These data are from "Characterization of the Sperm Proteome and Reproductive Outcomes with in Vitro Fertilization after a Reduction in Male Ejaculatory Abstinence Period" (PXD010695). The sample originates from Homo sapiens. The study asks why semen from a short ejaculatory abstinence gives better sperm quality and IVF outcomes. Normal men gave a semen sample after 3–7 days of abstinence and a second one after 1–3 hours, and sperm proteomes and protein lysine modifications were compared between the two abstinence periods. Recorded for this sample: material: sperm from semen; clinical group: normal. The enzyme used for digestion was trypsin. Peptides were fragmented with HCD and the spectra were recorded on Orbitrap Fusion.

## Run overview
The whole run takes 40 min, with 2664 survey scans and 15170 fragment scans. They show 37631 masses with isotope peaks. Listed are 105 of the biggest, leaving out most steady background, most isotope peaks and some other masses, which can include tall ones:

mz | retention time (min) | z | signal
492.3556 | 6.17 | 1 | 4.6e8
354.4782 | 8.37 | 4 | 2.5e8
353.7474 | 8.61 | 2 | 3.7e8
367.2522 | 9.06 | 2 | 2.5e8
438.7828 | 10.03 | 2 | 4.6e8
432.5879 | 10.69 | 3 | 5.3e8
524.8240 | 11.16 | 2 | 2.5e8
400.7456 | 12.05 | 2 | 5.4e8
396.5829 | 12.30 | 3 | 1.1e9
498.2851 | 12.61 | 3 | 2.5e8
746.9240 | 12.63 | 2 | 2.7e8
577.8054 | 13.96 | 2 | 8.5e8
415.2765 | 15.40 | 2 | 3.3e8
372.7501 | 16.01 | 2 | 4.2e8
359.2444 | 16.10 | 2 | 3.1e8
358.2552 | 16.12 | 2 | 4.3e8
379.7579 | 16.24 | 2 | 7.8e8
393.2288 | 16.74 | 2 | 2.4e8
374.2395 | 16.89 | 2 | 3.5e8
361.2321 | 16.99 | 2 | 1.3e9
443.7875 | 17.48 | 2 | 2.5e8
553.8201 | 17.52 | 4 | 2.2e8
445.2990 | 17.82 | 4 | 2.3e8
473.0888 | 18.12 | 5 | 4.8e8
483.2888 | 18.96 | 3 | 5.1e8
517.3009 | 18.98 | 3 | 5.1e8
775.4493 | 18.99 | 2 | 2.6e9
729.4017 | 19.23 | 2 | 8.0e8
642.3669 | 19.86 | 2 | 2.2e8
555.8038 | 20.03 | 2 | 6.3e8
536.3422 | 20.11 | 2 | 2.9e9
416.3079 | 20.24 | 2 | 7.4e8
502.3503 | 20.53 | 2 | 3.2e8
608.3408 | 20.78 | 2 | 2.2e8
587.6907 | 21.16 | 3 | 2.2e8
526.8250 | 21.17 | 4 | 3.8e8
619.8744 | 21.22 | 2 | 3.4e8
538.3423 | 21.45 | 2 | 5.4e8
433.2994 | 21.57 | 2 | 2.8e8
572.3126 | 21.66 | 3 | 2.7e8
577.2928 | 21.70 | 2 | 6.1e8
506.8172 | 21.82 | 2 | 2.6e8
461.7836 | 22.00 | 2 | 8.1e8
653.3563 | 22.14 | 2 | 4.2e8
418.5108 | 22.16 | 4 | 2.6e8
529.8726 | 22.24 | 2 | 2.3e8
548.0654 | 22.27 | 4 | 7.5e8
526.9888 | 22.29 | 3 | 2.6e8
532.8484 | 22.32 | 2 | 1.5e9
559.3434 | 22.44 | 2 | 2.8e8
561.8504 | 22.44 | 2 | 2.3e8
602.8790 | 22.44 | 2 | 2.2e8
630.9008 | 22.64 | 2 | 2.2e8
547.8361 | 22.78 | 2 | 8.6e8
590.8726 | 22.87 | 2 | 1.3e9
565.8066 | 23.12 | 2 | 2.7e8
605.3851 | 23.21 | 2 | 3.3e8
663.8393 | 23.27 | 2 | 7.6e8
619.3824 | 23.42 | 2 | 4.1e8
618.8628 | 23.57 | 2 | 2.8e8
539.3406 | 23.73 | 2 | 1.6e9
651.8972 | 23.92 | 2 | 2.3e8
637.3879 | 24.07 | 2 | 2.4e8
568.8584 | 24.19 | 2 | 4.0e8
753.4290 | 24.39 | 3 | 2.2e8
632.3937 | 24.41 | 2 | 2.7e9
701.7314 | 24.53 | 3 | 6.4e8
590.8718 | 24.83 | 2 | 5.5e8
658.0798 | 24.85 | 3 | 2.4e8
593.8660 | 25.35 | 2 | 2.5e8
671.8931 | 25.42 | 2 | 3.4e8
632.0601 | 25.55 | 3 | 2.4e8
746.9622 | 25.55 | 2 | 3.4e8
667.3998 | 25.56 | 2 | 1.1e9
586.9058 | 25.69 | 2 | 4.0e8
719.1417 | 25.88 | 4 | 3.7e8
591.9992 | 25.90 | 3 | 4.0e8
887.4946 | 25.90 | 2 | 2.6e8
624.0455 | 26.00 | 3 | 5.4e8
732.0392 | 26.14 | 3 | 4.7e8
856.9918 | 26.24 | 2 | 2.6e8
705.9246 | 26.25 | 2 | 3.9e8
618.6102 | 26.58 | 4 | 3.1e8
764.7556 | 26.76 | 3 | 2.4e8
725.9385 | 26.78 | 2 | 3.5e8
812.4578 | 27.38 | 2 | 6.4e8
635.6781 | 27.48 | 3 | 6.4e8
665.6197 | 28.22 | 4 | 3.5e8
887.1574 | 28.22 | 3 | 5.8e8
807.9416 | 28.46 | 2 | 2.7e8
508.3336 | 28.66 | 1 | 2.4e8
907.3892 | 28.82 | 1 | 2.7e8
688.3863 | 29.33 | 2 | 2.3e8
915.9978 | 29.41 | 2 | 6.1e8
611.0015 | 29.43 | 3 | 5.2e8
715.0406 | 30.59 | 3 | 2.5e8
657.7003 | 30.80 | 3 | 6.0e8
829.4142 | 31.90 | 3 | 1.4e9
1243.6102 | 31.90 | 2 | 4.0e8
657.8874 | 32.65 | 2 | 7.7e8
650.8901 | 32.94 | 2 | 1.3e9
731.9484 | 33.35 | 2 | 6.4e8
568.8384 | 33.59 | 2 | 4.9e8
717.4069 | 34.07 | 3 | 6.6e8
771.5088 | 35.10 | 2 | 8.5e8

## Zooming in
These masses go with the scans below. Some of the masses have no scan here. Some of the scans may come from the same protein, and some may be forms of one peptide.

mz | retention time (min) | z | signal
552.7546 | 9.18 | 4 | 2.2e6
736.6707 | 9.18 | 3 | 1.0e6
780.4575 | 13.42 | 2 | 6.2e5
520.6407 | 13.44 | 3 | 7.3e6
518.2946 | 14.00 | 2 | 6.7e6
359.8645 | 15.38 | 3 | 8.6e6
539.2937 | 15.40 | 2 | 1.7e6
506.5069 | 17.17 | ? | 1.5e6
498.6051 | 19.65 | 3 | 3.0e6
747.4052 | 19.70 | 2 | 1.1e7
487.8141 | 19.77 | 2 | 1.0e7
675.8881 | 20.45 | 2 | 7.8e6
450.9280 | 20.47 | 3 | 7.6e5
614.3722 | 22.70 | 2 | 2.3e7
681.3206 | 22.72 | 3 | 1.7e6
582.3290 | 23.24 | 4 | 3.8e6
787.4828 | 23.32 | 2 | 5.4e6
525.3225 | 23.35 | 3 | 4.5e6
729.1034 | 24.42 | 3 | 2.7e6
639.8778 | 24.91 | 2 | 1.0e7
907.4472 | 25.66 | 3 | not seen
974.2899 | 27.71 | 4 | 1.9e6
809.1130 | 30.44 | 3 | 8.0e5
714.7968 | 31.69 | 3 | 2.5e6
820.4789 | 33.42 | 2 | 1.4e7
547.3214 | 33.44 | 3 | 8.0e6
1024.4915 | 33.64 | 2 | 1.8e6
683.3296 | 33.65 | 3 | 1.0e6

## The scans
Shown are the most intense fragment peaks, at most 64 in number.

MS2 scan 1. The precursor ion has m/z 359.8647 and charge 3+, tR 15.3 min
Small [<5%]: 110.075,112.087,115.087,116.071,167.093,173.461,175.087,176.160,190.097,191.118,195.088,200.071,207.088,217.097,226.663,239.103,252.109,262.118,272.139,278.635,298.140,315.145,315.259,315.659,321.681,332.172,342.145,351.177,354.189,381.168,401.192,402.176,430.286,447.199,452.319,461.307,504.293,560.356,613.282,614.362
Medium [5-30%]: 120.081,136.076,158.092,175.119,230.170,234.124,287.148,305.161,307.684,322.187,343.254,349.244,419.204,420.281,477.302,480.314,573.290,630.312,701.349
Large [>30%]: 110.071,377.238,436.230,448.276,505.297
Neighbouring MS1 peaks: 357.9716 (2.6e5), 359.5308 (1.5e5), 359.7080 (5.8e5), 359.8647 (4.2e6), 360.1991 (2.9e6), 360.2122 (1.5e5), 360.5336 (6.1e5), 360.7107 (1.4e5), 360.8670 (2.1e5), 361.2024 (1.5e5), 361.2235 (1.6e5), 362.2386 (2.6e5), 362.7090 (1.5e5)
Candidate sequences:
1. [+229.1629]-FAGHNFR (high, 99%)
Protein: Gamma-enolase (ENO2, P09104)
Peak assignments: 110.071: imm H, 112.087: imm R-NH3, 120.081: imm F, 158.092: y1-NH3, 167.093: int. GH-CO, 175.119: y1, 195.088: int. GH, 230.170: cleaved tag, 234.124: int. NF-CO, 252.109: int. HN, 262.118: int. NF, 278.635: y4-NH3^2, 287.148: y4^2, 305.161: y2-NH3, 315.659: y5^2, 321.681: b4^2, 322.187: y2, 349.244: a1, 351.177: y6^2, 354.189: parent-NH3^3, 377.238: b1, 419.204: y3-NH3, 420.281: a2, 436.230: y3, 448.276: b2, 477.302: a3, 505.297: b3, 573.290: y4, 613.282: y5-NH3, 630.312: y5, 701.349: y6

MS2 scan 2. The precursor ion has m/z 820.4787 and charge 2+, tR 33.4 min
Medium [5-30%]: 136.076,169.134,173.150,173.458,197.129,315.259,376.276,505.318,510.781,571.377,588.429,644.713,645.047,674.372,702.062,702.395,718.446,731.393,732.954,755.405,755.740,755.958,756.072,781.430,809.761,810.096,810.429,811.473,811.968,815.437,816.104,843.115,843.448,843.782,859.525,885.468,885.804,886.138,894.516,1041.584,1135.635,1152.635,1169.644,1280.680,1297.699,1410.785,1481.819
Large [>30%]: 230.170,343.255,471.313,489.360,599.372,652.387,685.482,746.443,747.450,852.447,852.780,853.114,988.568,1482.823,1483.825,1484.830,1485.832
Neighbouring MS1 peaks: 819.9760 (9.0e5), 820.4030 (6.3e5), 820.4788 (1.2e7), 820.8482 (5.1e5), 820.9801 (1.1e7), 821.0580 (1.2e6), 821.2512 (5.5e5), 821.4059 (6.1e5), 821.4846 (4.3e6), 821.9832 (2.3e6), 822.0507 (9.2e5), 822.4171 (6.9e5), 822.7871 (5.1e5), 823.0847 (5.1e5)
Candidate sequences:
1. [+229.1629]-LQQFLEFK[+229.1629]E (high, 99%)
Protein: Nucleoporin NDC1 (NDC1, Q9BTX1)
Peak assignments: 230.170: cleaved tag, 315.259: a1, 343.255: b1, 471.313: b2, 505.318: y2, 571.377: a3, 599.372: b3, 652.387: y3, 718.446: a4, 746.443: b4, 781.430: y4, 811.473: parent-H2O^2, 811.968: parent-NH3^2, 859.525: b5, 894.516: y5, 988.568: b6, 1041.584: y6, 1135.635: b7, 1169.644: y7, 1280.680: y8-NH3, 1297.699: y8

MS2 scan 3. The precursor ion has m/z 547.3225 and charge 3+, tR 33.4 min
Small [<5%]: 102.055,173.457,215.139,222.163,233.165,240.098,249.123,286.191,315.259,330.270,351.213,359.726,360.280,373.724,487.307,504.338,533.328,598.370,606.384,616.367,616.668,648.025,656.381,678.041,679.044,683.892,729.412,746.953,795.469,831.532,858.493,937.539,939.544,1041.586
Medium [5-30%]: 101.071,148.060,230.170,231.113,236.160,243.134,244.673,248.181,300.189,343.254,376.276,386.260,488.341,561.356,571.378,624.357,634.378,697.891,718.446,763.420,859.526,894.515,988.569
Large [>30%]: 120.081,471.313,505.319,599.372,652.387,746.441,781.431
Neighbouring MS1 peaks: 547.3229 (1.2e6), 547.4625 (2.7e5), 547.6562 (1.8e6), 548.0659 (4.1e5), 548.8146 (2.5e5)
Same neutral mass as scan 2, at another charge and at about the same time. The peaks in common include scan 2's b4, b5, b6, y2, y3, y4, y5 and y6.
Candidate sequences:
1. [+229.1629]-LQQFLEFK[+229.1629]E (high, 99%)
Protein: Nucleoporin NDC1 (NDC1, Q9BTX1)
Peak assignments: 101.071: imm Q, 102.055: imm E, 120.081: imm F, 148.060: y1, 215.139: int. LE-CO, 230.170: cleaved tag, 243.134: int. LE, 315.259: a1, 343.254: b1, 471.313: b2, 487.307: y2-H2O, 505.319: y2, 571.378: a3, 599.372: b3, 634.378: y3-H2O, 652.387: y3, 718.446: a4, 729.412: b4-NH3, 746.441: b4, 746.953: b8^2, 763.420: y4-H2O, 781.431: y4, 831.532: a5, 859.526: b5, 894.515: y5, 988.569: b6, 1041.586: y6

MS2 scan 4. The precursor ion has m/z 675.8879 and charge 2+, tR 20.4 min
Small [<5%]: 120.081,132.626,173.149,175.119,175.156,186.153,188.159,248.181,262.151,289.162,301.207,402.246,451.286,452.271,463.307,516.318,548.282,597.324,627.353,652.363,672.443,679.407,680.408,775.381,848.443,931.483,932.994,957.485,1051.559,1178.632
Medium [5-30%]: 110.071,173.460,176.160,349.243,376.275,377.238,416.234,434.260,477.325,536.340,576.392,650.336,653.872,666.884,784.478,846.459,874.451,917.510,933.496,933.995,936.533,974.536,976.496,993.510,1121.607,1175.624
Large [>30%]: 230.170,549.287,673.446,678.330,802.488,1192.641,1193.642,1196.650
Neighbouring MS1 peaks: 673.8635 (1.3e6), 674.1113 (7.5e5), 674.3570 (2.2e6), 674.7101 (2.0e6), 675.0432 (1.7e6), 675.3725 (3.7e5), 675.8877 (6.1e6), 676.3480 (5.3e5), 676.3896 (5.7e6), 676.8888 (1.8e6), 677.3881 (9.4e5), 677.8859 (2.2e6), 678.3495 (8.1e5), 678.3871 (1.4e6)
Candidate sequences:
1. [+229.1629]-FGDEPVTK[+229.1629] (high, 99%)
Protein: Acetyl-coenzyme A synthetase, cytoplasmic (ACSS2, Q9NR19)
Peak assignments: 120.081: imm F, 230.170: cleaved tag, 349.243: a1, 376.275: y1, 377.238: b1, 434.260: b2, 477.325: y2, 549.287: b3, 576.392: y3, 650.336: a4, 666.884: parent-H2O^2, 673.446: y4, 678.330: b4, 775.381: b5, 784.478: y5-H2O, 802.488: y5, 846.459: a6, 874.451: b6, 917.510: y6, 957.485: b7-H2O, 974.536: y7

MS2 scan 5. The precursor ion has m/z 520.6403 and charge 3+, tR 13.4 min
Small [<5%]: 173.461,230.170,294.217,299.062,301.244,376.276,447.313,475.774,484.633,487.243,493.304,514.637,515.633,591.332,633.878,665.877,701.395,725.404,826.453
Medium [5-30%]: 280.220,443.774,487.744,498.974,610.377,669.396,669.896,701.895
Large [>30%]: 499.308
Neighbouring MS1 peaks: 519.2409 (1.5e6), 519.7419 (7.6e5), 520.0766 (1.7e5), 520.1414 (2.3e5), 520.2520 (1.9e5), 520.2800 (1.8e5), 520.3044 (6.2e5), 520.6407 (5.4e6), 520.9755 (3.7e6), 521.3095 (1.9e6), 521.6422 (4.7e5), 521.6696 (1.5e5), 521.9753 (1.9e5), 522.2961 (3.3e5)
Candidate sequences:
1. [+229.1629]-K[+229.1629]M[+15.9949]TDYAK[+229.1629] (fairly high, 90%)
Protein: 26S proteasome non-ATPase regulatory subunit 8 (PSMD8, P48556)
Peak assignments: 230.170: cleaved tag, 294.217: b1^2, 376.276: y1, 447.313: y2, 475.774: b4^2, 487.243: y6^2, 499.308: parent-CH4SO^3, 514.637: parent-H2O^3, 610.377: y3, 725.404: y4, 826.453: y5

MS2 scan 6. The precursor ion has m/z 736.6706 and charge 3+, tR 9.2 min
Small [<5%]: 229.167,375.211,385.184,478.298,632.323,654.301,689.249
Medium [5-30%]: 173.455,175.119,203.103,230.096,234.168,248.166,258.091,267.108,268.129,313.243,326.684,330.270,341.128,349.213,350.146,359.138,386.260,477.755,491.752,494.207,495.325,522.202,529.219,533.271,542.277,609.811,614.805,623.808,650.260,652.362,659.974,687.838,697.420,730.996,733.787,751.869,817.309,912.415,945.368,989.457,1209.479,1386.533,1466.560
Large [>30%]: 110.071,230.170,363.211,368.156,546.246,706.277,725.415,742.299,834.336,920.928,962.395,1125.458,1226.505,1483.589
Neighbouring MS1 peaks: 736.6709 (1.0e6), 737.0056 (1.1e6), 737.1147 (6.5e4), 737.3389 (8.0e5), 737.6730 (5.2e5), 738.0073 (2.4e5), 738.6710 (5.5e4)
Candidate sequences:
1. TEHK[+229.1629]PC[+57.0215]TYQQC[+57.0215]PC[+57.0215]NR (high, 99%)
Protein: Protein MENT (MENT, Q9BUN1)
Peak assignments: 110.071: imm H, 175.119: y1, 203.103: a2, 230.096: int. PC[+57.0215]-CO, 230.170: cleaved tag, 258.091: int. PC[+57.0215], 267.108: int. EH, 341.128: int. PC[+57.0215]T-H2O, 350.146: b3-H2O, 359.138: int. PC[+57.0215]T, 363.211: b4^2, 368.156: b3, 491.752: b6^2, 495.325: int. HK[+229.1629], 522.202: int. PC[+57.0215]TY, 529.219: y4-NH3, 533.271: b7-H2O^2, 542.277: b7^2, 546.246: y4, 614.805: b8-H2O^2, 623.808: b8^2, 650.260: int. PC[+57.0215]TYQ, 659.974: y13^3, 687.838: b9^2, 689.249: y5-NH3, 697.420: a4, 706.277: y5, 725.415: b4, 730.996: parent-NH3^3, 733.787: y11-NH3^2, 742.299: y11^2, 751.869: b10^2, 817.309: y6-NH3, 834.336: y6, 912.415: y12-NH3^2, 920.928: y12^2, 945.368: y7-NH3, 962.395: y7, 989.457: y13^2, 1125.458: y8, 1209.479: y9-NH3, 1226.505: y9, 1386.533: y10, 1466.560: y11-NH3, 1483.589: y11

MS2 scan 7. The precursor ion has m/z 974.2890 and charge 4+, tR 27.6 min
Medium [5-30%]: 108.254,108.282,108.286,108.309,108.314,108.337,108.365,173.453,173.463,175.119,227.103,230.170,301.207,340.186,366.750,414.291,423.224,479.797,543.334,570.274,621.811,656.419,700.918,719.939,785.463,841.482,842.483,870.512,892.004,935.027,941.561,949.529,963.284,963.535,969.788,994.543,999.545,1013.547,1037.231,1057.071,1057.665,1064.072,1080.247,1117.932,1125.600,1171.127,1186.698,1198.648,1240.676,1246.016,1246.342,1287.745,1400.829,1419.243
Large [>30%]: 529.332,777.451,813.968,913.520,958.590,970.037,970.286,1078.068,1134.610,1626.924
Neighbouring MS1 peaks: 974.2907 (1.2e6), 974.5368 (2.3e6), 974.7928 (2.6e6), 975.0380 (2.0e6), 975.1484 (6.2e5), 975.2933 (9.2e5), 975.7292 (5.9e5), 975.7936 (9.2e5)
Candidate sequences:
1. [+229.1629]-ALELEGAPAK[+229.1629]DQTNEELPEITEVPESIK[+229.1629]R (high, 99%)
Protein: CMT1A duplicated region transcript 15 protein (CDRT15, Q96T59)
Peak assignments: 175.119: y1, 227.103: int. PE, 230.170: cleaved tag, 301.207: b1, 340.186: int. ELP, 366.750: y4^2, 414.291: b2, 479.797: y6^2, 529.332: y7^2, 543.334: b3, 570.274: int. PEITE, 656.419: b4, 700.918: y10^2, 719.939: b10^2, 777.451: b11^2, 785.463: b5, 813.968: y12^2, 841.482: b12^2, 842.483: b6, 870.512: y13^2, 892.004: b13^2, 913.520: b7, 935.027: y14^2, 941.561: y6-NH3, 958.590: y6, 969.788: parent-H2O^4, 970.037: parent-NH3^4, 970.286: parent-NH3^4 M+1, 994.543: y22^3, 999.545: y15^2, 1013.547: b15^2, 1037.231: y24^3, 1057.665: y7, 1078.068: b16^2, 1080.247: y25^3, 1117.932: y26^3, 1125.600: b17-H2O^2, 1134.610: b17^2, 1171.127: y18^2, 1186.698: y8, 1198.648: y28^3, 1240.676: b28^3, 1287.745: y9, 1400.829: y10, 1419.243: b22^2, 1626.924: y12

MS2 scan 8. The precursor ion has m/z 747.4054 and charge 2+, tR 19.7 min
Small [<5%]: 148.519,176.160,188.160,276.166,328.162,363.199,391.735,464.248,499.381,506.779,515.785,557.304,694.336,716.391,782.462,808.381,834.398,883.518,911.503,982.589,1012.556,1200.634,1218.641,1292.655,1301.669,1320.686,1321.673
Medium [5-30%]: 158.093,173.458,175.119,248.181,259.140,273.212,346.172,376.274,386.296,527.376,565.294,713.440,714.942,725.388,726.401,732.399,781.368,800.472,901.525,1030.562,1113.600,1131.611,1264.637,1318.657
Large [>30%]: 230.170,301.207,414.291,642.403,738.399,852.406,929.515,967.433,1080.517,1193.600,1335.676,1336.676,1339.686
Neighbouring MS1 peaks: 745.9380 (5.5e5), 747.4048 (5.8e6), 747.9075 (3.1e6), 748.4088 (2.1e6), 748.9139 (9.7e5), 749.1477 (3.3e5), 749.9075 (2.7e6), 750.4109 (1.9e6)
Candidate sequences:
1. [+229.1629]-ALLDASETTSTR (high, 99%)
Protein: E3 ubiquitin/ISG15 ligase TRIM25 (TRIM25, Q14258)
Peak assignments: 158.093: y1-NH3, 175.119: y1, 230.170: cleaved tag, 259.140: y2-NH3, 273.212: a1, 276.166: y2, 301.207: b1, 346.172: y3-NH3, 363.199: y3, 386.296: a2, 414.291: b2, 464.248: y4, 499.381: a3, 527.376: b3, 565.294: y5, 642.403: b4, 694.336: y6, 713.440: b5, 738.399: parent-H2O^2, 781.368: y7, 782.462: b6-H2O, 800.472: b6, 834.398: y8-H2O, 852.406: y8, 901.525: a7, 911.503: b7-H2O, 929.515: b7, 967.433: y9, 1012.556: b8-H2O, 1030.562: b8, 1080.517: y10, 1113.600: b9-H2O, 1131.611: b9, 1193.600: y11, 1200.634: b10-H2O, 1218.641: b10, 1301.669: b11-H2O

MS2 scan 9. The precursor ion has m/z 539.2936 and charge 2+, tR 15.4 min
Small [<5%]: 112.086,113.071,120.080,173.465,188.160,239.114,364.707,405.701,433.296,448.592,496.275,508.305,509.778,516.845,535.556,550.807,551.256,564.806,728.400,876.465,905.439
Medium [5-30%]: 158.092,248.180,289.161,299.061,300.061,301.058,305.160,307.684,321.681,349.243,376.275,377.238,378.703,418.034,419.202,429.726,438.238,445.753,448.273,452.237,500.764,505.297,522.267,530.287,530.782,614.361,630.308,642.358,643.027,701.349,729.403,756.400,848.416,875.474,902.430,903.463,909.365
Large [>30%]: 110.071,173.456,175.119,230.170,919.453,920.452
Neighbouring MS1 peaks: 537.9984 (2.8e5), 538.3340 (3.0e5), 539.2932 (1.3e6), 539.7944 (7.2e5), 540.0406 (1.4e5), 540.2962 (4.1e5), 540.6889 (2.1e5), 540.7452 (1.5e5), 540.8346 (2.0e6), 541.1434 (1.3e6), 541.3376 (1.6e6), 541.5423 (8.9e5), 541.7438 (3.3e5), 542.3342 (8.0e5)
Same neutral mass as scan 1, at another charge and at about the same time. Shared peaks include that scan's b1, b2, b3, b4^2, y1, y5 and y6.
Candidate sequences:
1. [+229.1629]-FAGHNFR (high, 99%)
Protein: Gamma-enolase (ENO2, P09104)
Peak assignments: 110.071: imm H, 112.086: imm R-NH3, 120.080: imm F, 158.092: y1-NH3, 175.119: y1, 230.170: cleaved tag, 305.160: y2-NH3, 321.681: b4^2, 349.243: a1, 377.238: b1, 378.703: b5^2, 419.202: y3-NH3, 448.273: b2, 452.237: b6^2, 505.297: b3, 530.287: parent-H2O^2, 530.782: parent-NH3^2, 614.361: a4, 630.308: y5, 642.358: b4, 701.349: y6, 728.400: a5, 756.400: b5, 875.474: a6, 903.463: b6

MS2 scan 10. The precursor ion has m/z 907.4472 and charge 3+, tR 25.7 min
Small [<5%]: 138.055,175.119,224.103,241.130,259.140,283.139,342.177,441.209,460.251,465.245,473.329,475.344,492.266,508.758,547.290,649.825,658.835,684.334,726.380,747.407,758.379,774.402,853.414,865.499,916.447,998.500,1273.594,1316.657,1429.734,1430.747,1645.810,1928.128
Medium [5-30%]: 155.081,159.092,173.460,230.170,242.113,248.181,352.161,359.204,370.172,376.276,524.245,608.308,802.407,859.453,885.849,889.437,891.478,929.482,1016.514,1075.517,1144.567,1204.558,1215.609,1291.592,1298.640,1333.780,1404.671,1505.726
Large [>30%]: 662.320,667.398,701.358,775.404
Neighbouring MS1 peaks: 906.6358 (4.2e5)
Candidate sequences:
1. [+229.1629]-STEDLPGSQATLSQ[+0.9840]WSTPGSTPSR (high, 99%)
Protein: Protein MENT (MENT, Q9BUN1)
Peak assignments: 155.081: int. PG, 159.092: imm W, 175.119: y1, 224.103: int. PGS-H2O, 230.170: cleaved tag, 242.113: int. PGS, 342.177: y3-NH3, 359.204: y3, 370.172: int. PGSQ, 441.209: int. PGSQA, 460.251: y4, 547.290: b3, 662.320: b4, 684.334: y7-NH3, 701.358: y7, 747.407: a5, 775.404: b5, 802.407: y8, 889.437: y9, 929.482: b7, 998.500: b8-H2O, 1016.514: b8, 1075.517: y10, 1144.567: b9, 1204.558: y11, 1215.609: b10, 1291.592: y12, 1298.640: b11-H2O, 1316.657: b11, 1404.671: y13, 1429.734: b12, 1430.747: b12 M+1, 1505.726: y14, 1645.810: b14

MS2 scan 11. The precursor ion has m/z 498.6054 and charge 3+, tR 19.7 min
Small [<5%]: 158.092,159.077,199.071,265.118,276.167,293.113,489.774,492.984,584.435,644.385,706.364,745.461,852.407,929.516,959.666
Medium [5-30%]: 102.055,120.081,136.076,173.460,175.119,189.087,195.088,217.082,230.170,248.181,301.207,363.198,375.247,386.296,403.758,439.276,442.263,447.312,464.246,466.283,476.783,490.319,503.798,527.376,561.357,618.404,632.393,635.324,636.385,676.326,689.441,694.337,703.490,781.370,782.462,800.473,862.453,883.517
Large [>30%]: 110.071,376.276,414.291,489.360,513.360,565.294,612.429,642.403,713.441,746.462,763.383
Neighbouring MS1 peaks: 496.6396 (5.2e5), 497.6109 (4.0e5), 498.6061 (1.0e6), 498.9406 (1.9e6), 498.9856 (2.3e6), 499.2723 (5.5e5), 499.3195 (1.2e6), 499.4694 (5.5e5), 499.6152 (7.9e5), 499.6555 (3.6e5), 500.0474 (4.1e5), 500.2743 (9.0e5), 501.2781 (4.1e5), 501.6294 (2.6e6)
The same neutral mass as scan 8, at another charge and at about the same time. Recurring here: that scan's y1, y2, y3, y4, y5, y6, y7 and y8.
Candidate sequences:
1. [+229.1629]-ALLDASETTSTR (high, 99%)
Protein: E3 ubiquitin/ISG15 ligase TRIM25 (TRIM25, Q14258)
Peak assignments: 102.055: imm E, 158.092: y1-NH3, 175.119: y1, 230.170: cleaved tag, 276.167: y2, 301.207: b1, 363.198: y3, 386.296: a2, 414.291: b2, 464.246: y4, 527.376: b3, 565.294: y5, 642.403: b4, 676.326: y6-H2O, 694.337: y6, 713.441: b5, 781.370: y7, 782.462: b6-H2O, 800.473: b6, 852.407: y8, 929.516: b7
Probably co-isolated: [+229.1629]-EFEAGVAANK[+229.1629] [z=3] - 376.276: y1, 490.319: y2, 561.357: y3, 632.393: y4, 635.324: b3, 706.364: b4, 763.383: b5, 862.453: b6

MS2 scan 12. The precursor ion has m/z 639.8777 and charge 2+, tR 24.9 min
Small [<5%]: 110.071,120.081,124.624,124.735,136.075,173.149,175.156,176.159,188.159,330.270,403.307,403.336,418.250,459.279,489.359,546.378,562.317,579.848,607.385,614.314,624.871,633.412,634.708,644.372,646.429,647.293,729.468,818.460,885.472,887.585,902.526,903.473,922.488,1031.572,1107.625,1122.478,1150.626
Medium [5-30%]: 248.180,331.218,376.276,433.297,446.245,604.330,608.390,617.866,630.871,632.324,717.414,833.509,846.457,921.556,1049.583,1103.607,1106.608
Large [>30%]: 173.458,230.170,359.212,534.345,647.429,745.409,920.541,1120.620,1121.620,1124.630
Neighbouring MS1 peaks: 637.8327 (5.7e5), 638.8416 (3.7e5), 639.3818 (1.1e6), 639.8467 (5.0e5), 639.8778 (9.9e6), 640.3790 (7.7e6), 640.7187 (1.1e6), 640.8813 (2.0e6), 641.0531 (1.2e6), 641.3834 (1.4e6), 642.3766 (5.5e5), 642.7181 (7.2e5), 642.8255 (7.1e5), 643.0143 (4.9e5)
Candidate sequences:
1. [+229.1629]-ESWLTGK[+229.1629] (high, 99%)
Protein: Ras GTPase-activating-like protein IQGAP2 (IQGAP2, Q13576)
Peak assignments: 230.170: cleaved tag, 331.218: a1, 359.212: b1, 376.276: y1, 418.250: a2, 433.297: y2, 446.245: b2, 534.345: y3, 604.330: a3, 614.314: b3-H2O, 630.871: parent-H2O^2, 632.324: b3, 647.429: y4, 717.414: a4, 745.409: b4, 818.460: a5, 833.509: y5, 846.457: b5, 885.472: b6-H2O, 902.526: y6-H2O, 903.473: b6, 920.541: y6

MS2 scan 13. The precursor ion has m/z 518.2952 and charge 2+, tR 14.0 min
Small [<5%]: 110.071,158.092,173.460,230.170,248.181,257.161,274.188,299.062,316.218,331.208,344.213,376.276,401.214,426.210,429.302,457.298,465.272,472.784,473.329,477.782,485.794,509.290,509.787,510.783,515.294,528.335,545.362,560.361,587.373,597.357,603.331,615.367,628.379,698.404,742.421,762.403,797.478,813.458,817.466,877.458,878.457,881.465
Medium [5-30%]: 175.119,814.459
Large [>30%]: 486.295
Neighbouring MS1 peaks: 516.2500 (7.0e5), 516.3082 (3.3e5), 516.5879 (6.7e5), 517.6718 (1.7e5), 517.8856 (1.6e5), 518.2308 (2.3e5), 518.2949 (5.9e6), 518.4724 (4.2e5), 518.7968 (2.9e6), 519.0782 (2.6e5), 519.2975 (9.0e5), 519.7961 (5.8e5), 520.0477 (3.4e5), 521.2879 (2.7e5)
Candidate sequences:
1. [+229.1629]-NIASM[+15.9949]VR (high, 99%)
Protein: Glycine N-methyltransferase (GNMT, Q14749)
Peak assignments: 158.092: y1-NH3, 175.119: y1, 230.170: cleaved tag, 257.161: y2-NH3, 274.188: y2, 316.218: a1, 344.213: b1, 429.302: a2, 457.298: b2, 486.295: parent-CH4SO^2, 509.290: parent-H2O^2, 509.787: parent-NH3^2, 515.294: y5-CH4SO, 528.335: b3, 587.373: a4, 597.357: b4-H2O, 615.367: b4, 628.379: y6-CH4SO, 698.404: b5-CH4SO, 762.403: b5, 797.478: b6-CH4SO

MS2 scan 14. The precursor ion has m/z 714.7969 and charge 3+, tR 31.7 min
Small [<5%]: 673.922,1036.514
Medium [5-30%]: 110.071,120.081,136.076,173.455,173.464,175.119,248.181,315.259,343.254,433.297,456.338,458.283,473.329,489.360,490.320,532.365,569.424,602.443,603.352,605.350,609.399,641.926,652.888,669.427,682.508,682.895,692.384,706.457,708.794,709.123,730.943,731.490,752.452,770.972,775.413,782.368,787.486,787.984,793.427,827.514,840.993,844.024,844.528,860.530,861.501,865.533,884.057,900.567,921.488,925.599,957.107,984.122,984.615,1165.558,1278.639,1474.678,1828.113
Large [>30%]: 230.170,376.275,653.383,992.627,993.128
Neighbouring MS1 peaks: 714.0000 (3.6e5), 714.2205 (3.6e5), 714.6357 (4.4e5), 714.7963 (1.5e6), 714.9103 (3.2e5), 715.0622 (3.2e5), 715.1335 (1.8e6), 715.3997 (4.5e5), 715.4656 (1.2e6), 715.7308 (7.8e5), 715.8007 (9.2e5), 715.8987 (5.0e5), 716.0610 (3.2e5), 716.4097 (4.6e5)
Candidate sequences:
1. [+229.1629]-LILINEK[+229.1629]EELLK[+229.1629] (high, 99%)
Protein: Protein KIBRA (WWC1, Q8IX03)
Peak assignments: 230.170: cleaved tag, 315.259: a1, 343.254: b1, 376.275: y1, 456.338: b2, 489.360: y2, 569.424: b3, 602.443: y3, 609.399: y6^2, 641.926: b7^2, 673.922: y7^2, 682.508: b4, 706.457: b8^2, 708.794: parent-H2O^3, 709.123: parent-NH3^3, 730.943: y8^2, 731.490: y4, 770.972: b9^2, 787.486: y9^2, 787.984: y9^2 M+1, 827.514: b10^2, 844.024: y10^2, 844.528: y10^2 M+1, 860.530: y5, 884.057: b11^2, 900.567: y11^2, 925.599: b6

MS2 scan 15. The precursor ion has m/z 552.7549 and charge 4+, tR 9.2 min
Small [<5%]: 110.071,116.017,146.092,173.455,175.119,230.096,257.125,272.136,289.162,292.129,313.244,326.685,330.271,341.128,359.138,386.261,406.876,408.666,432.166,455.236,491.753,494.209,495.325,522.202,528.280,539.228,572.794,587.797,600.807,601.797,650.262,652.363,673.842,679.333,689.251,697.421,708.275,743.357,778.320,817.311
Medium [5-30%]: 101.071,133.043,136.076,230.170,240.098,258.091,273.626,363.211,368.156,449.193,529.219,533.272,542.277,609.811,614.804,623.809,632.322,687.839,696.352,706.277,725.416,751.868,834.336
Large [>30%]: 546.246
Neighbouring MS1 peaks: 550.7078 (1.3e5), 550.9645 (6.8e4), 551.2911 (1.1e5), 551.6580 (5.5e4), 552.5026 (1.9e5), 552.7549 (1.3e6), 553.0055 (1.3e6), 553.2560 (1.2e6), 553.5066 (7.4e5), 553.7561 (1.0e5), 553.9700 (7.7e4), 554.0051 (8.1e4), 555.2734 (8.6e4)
Same neutral mass as scan 6, in a different charge state and at about the same time. The peaks in common include that scan's b7^2, b8^2, b9^2, b10^2, y1, y4, y5 and y6.
Candidate sequences:
1. TEHK[+229.1629]PC[+57.0215]TYQQC[+57.0215]PC[+57.0215]NR (high, 99%)
Protein: Protein MENT (MENT, Q9BUN1)
Peak assignments: 101.071: imm Q, 110.071: imm H, 133.043: imm C(cam), 136.076: imm Y, 175.119: y1, 230.096: int. PC[+57.0215]-CO, 230.170: cleaved tag, 257.125: int. QQ, 258.091: int. PC[+57.0215], 272.136: y2-NH3, 273.626: y4^2, 289.162: y2, 292.129: int. YQ, 341.128: int. PC[+57.0215]T-H2O, 359.138: int. PC[+57.0215]T, 363.211: b4^2, 368.156: b3, 432.166: y3-NH3, 449.193: y3, 491.753: b6^2, 495.325: int. HK[+229.1629], 522.202: int. PC[+57.0215]TY, 529.219: y4-NH3, 533.272: b7-H2O^2, 542.277: b7^2, 546.246: y4, 614.804: b8-H2O^2, 623.809: b8^2, 650.262: int. PC[+57.0215]TYQ, 687.839: b9^2, 689.251: y5-NH3, 697.421: a4, 706.277: y5, 725.416: b4, 743.357: b10-NH3^2, 751.868: b10^2, 778.320: int. PC[+57.0215]TYQQ, 817.311: y6-NH3, 834.336: y6

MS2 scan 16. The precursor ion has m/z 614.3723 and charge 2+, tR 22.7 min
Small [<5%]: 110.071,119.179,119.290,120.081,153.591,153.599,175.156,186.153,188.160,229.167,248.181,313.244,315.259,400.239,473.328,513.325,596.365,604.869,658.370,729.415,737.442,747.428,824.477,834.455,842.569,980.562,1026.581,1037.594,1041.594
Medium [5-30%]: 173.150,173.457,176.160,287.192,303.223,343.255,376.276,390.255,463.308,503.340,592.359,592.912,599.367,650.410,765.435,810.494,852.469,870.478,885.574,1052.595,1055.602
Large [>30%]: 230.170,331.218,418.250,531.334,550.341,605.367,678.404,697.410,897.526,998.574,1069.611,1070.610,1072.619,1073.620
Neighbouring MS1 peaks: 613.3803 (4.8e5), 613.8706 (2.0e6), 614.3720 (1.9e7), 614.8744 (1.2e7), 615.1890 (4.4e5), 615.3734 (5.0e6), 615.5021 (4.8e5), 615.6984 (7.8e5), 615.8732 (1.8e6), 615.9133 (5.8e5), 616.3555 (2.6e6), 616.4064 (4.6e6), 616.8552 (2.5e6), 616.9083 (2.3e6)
Candidate sequences:
1. [+229.1629]-TSLFSSK[+229.1629] (high, 99%)
Protein: Nucleoporin NDC1 (NDC1, Q9BTX1)
Peak assignments: 120.081: imm F, 230.170: cleaved tag, 303.223: a1, 331.218: b1, 376.276: y1, 390.255: a2, 400.239: b2-H2O, 418.250: b2, 463.308: y2, 503.340: a3, 513.325: b3-H2O, 531.334: b3, 550.341: y3, 605.367: parent-H2O^2, 650.410: a4, 678.404: b4, 697.410: y4, 737.442: a5, 747.428: b5-H2O, 765.435: b5, 810.494: y5, 824.477: a6, 834.455: b6-H2O, 852.469: b6, 897.526: y6

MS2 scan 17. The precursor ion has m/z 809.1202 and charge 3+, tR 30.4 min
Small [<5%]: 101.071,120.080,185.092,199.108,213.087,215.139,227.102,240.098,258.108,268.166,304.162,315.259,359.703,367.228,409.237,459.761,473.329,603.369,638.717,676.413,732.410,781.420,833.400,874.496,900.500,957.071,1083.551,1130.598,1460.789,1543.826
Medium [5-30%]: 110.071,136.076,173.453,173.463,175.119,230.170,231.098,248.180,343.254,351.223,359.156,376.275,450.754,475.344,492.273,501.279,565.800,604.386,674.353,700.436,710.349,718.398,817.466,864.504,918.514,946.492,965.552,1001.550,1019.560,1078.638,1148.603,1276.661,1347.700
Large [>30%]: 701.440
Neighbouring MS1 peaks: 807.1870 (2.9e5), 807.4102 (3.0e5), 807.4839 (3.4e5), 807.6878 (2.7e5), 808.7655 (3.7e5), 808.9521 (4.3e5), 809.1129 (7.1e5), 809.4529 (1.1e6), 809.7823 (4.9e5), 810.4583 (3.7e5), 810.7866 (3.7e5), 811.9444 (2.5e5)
Candidate sequences:
1. [+229.1629]-LPYDVTTEQALTYPEVK[+229.1629] (fairly high, 90%)
Protein: Ras GTPase-activating-like protein IQGAP2 (IQGAP2, Q13576)
Peak assignments: 101.071: imm Q, 136.076: imm Y, 199.108: int. PE-CO, 213.087: int. TE-H2O, 215.139: int. LT, 227.102: int. PE, 230.170: cleaved tag, 231.098: int. TE, 240.098: int. EQ-H2O, 258.108: int. EQ, 315.259: a1, 343.254: b1, 351.223: y4^2, 359.156: int. TEQ, 376.275: y1, 475.344: y2, 603.369: b3, 604.386: y3, 701.440: y4, 718.398: b4, 817.466: b5, 864.504: y5, 900.500: b6-H2O, 918.514: b6, 965.552: y6, 1001.550: b7-H2O, 1019.560: b7, 1078.638: y7, 1130.598: b8-H2O, 1148.603: b8, 1276.661: b9, 1347.700: b10, 1460.789: b11, 1543.826: b12-H2O

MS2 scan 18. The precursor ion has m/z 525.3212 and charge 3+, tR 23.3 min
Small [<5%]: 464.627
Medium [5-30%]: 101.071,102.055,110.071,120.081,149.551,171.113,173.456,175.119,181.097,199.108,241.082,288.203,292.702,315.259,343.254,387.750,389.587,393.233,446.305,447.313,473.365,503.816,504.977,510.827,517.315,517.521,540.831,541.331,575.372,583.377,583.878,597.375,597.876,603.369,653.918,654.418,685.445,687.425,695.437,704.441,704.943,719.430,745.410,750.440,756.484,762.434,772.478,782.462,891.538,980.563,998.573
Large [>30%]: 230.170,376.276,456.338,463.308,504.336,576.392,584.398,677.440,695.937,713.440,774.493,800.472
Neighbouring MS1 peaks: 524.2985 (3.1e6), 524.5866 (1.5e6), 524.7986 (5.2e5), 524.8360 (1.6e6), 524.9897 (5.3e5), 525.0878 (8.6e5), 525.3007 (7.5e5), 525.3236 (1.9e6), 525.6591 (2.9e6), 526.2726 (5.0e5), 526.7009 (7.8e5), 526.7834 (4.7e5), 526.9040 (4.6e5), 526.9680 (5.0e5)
Candidate sequences:
1. [+229.1629]-LIQESPTLSK[+229.1629] (fairly high, 90%)
Protein: Lysophospholipid acyltransferase 5 (LPCAT3, Q6P1A2)
Peak assignments: 101.071: imm Q, 102.055: imm E, 171.113: int. PT-CO, 181.097: int. PT-H2O, 199.108: int. PT, 230.170: cleaved tag, 315.259: a1, 343.254: b1, 376.276: y1, 387.750: y5^2, 456.338: b2, 463.308: y2, 576.392: y3, 584.398: b3, 677.440: y4, 685.445: a4, 713.440: b4, 756.484: y5-H2O, 772.478: a5, 774.493: y5, 782.462: b5-H2O, 800.472: b5, 980.563: b7-H2O, 998.573: b7

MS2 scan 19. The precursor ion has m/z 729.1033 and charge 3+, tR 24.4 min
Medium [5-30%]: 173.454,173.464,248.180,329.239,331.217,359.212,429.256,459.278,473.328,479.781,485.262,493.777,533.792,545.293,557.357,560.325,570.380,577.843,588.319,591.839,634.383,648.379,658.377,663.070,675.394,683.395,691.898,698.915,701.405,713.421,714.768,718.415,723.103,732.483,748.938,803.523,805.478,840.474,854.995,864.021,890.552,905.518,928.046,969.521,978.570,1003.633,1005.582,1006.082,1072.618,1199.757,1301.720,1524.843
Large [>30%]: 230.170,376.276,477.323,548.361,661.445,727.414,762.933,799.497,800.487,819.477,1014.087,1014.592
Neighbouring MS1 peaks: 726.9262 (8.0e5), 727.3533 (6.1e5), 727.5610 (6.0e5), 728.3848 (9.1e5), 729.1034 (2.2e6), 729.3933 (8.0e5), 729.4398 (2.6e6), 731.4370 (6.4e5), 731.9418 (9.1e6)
Candidate sequences:
1. [+229.1629]-TQELREPVLSAAIATK[+229.1629] (high, 99%)
Protein: Choline/ethanolamine kinase (CHKB, Q9Y259)
Peak assignments: 230.170: cleaved tag, 331.217: b1, 376.276: y1, 429.256: b5^2, 459.278: b2, 477.323: y2, 485.262: b6-NH3^2, 493.777: b6^2, 533.792: b7-NH3^2, 548.361: y3, 560.325: a3, 588.319: b3, 591.839: b8^2, 648.379: b9^2, 661.445: y4, 683.395: b4-H2O, 691.898: b10^2, 701.405: b4, 718.415: b11-H2O^2, 723.103: parent-H2O^3, 727.414: b11^2, 732.483: y5, 762.933: b12^2, 799.497: y13^2, 803.523: y6, 819.477: b13^2, 840.474: b5-NH3, 854.995: b14^2, 864.021: y14^2, 890.552: y7, 905.518: b15^2, 928.046: y15^2, 969.521: b6-NH3, 1003.633: y8, 1199.757: y10

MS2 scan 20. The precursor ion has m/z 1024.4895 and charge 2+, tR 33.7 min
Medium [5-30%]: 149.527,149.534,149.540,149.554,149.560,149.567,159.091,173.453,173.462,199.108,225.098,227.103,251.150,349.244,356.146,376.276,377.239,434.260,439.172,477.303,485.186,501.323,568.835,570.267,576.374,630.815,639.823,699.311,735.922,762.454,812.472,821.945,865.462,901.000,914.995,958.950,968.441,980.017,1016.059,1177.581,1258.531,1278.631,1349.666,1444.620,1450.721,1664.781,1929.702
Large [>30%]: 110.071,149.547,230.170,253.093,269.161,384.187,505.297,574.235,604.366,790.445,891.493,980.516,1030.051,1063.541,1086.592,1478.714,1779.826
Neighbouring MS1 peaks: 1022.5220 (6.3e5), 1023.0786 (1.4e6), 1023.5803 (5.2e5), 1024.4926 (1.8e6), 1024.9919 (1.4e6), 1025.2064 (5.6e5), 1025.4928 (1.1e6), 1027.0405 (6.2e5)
Candidate sequences:
1. [+229.1629]-FGAVWTGDNTAEWDHL (high, 99%)
Protein: Neutral alpha-glucosidase AB (GANAB, Q14697)
Peak assignments: 110.071: imm H, 159.091: imm W, 225.098: int. DH-CO, 230.170: cleaved tag, 251.150: y2-H2O, 253.093: int. DH, 269.161: y2, 349.244: a1, 377.239: b1, 384.187: y3, 434.260: b2, 439.172: int. WDH, 477.303: a3, 505.297: b3, 570.267: y4, 576.374: a4, 604.366: b4, 699.311: y5, 762.454: a5, 790.445: b5, 891.493: b6, 958.950: b15^2, 1063.541: b8, 1177.581: b9, 1258.531: y11, 1278.631: b10, 1349.666: b11, 1444.620: y12, 1450.721: a12, 1478.714: b12, 1664.781: b13, 1779.826: b14

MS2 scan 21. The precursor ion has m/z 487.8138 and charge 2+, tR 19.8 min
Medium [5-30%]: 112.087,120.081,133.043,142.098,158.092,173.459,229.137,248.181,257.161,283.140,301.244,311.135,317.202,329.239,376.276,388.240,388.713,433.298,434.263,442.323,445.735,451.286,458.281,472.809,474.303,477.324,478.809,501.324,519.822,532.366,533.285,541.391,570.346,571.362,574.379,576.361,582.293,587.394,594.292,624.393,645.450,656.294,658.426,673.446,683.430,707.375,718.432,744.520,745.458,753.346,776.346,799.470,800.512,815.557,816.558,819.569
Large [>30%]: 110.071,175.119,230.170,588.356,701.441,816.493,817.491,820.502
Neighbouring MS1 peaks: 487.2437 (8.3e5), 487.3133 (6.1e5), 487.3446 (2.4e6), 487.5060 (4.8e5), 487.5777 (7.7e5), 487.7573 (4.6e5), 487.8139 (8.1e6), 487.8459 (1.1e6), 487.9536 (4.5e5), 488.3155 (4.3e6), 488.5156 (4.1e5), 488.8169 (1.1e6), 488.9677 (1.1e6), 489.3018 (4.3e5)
Candidate sequences:
1. [+229.1629]-SALSIVR (high, 99%)
Protein: Dual specificity protein phosphatase 3 (DUSP3, P51452)
Peak assignments: 112.087: imm R-NH3, 158.092: y1-NH3, 175.119: y1, 230.170: cleaved tag, 257.161: y2-NH3, 317.202: b1, 388.240: b2, 474.303: y4, 478.809: parent-H2O^2, 501.324: b3, 570.346: b4-H2O, 587.394: y5, 588.356: b4, 658.426: y6, 673.446: a5, 683.430: b5-H2O, 701.441: b5, 800.512: b6

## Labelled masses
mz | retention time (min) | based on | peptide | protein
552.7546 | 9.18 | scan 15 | TEHK[+229.1629]PC[+57.0215]TYQQC[+57.0215]PC[+57.0215]NR | MENT
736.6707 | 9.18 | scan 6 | TEHK[+229.1629]PC[+57.0215]TYQQC[+57.0215]PC[+57.0215]NR | MENT
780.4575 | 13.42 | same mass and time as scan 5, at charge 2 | [+229.1629]-K[+229.1629]M[+15.9949]TDYAK[+229.1629] | PSMD8
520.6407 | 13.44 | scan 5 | [+229.1629]-K[+229.1629]M[+15.9949]TDYAK[+229.1629] | PSMD8
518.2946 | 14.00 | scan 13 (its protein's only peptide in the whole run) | [+229.1629]-NIASM[+15.9949]VR | GNMT (rests on one peptide)
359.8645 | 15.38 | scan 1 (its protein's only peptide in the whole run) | [+229.1629]-FAGHNFR | ENO2 (rests on one peptide)
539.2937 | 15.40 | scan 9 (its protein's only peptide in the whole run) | [+229.1629]-FAGHNFR | ENO2 (rests on one peptide)
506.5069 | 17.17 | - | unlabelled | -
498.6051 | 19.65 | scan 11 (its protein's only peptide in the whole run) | [+229.1629]-ALLDASETTSTR | TRIM25 (rests on one peptide)
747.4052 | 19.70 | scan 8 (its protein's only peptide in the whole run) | [+229.1629]-ALLDASETTSTR | TRIM25 (rests on one peptide)
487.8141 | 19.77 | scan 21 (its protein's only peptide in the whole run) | [+229.1629]-SALSIVR | DUSP3 (rests on one peptide)
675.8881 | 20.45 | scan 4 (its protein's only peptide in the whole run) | [+229.1629]-FGDEPVTK[+229.1629] | ACSS2 (rests on one peptide)
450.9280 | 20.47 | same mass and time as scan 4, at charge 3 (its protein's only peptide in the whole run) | [+229.1629]-FGDEPVTK[+229.1629] | ACSS2 (rests on one peptide)
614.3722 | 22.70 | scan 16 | [+229.1629]-TSLFSSK[+229.1629] | NDC1
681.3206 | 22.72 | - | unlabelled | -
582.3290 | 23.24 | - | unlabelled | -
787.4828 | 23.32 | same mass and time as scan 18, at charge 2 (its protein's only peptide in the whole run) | [+229.1629]-LIQESPTLSK[+229.1629] | LPCAT3 (rests on one peptide)
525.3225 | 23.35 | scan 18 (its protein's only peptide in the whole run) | [+229.1629]-LIQESPTLSK[+229.1629] | LPCAT3 (rests on one peptide)
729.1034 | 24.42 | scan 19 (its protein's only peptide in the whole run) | [+229.1629]-TQELREPVLSAAIATK[+229.1629] | CHKB (rests on one peptide)
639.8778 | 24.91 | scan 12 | [+229.1629]-ESWLTGK[+229.1629] | IQGAP2
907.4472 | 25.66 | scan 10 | [+229.1629]-STEDLPGSQATLSQ[+0.9840]WSTPGSTPSR | MENT
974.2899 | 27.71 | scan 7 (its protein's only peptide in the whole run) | [+229.1629]-ALELEGAPAK[+229.1629]DQTNEELPEITEVPESIK[+229.1629]R | CDRT15 (rests on one peptide)
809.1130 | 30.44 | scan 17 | [+229.1629]-LPYDVTTEQALTYPEVK[+229.1629] | IQGAP2
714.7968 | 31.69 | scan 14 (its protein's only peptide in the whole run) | [+229.1629]-LILINEK[+229.1629]EELLK[+229.1629] | WWC1 (rests on one peptide)
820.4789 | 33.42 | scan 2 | [+229.1629]-LQQFLEFK[+229.1629]E | NDC1
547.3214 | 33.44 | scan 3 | [+229.1629]-LQQFLEFK[+229.1629]E | NDC1
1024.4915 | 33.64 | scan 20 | [+229.1629]-FGAVWTGDNTAEWDHL | GANAB
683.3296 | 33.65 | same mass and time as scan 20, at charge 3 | [+229.1629]-FGAVWTGDNTAEWDHL | GANAB

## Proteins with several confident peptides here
- Scans 2, 3 and 16: 2 peptides of Nucleoporin NDC1 (NDC1, Q9BTX1). These scans cover residues 431-437 and 666-674 of its 674 residues.
- Scans 6, 10 and 15: 2 peptides of Protein MENT (MENT, Q9BUN1). These scans cover residues 161-184 and 243-257 of its 341 residues.
- Scans 12 and 17: 2 peptides of Ras GTPase-activating-like protein IQGAP2 (IQGAP2, Q13576). These scans cover residues 632-638 and 1025-1041 of its 1575 residues.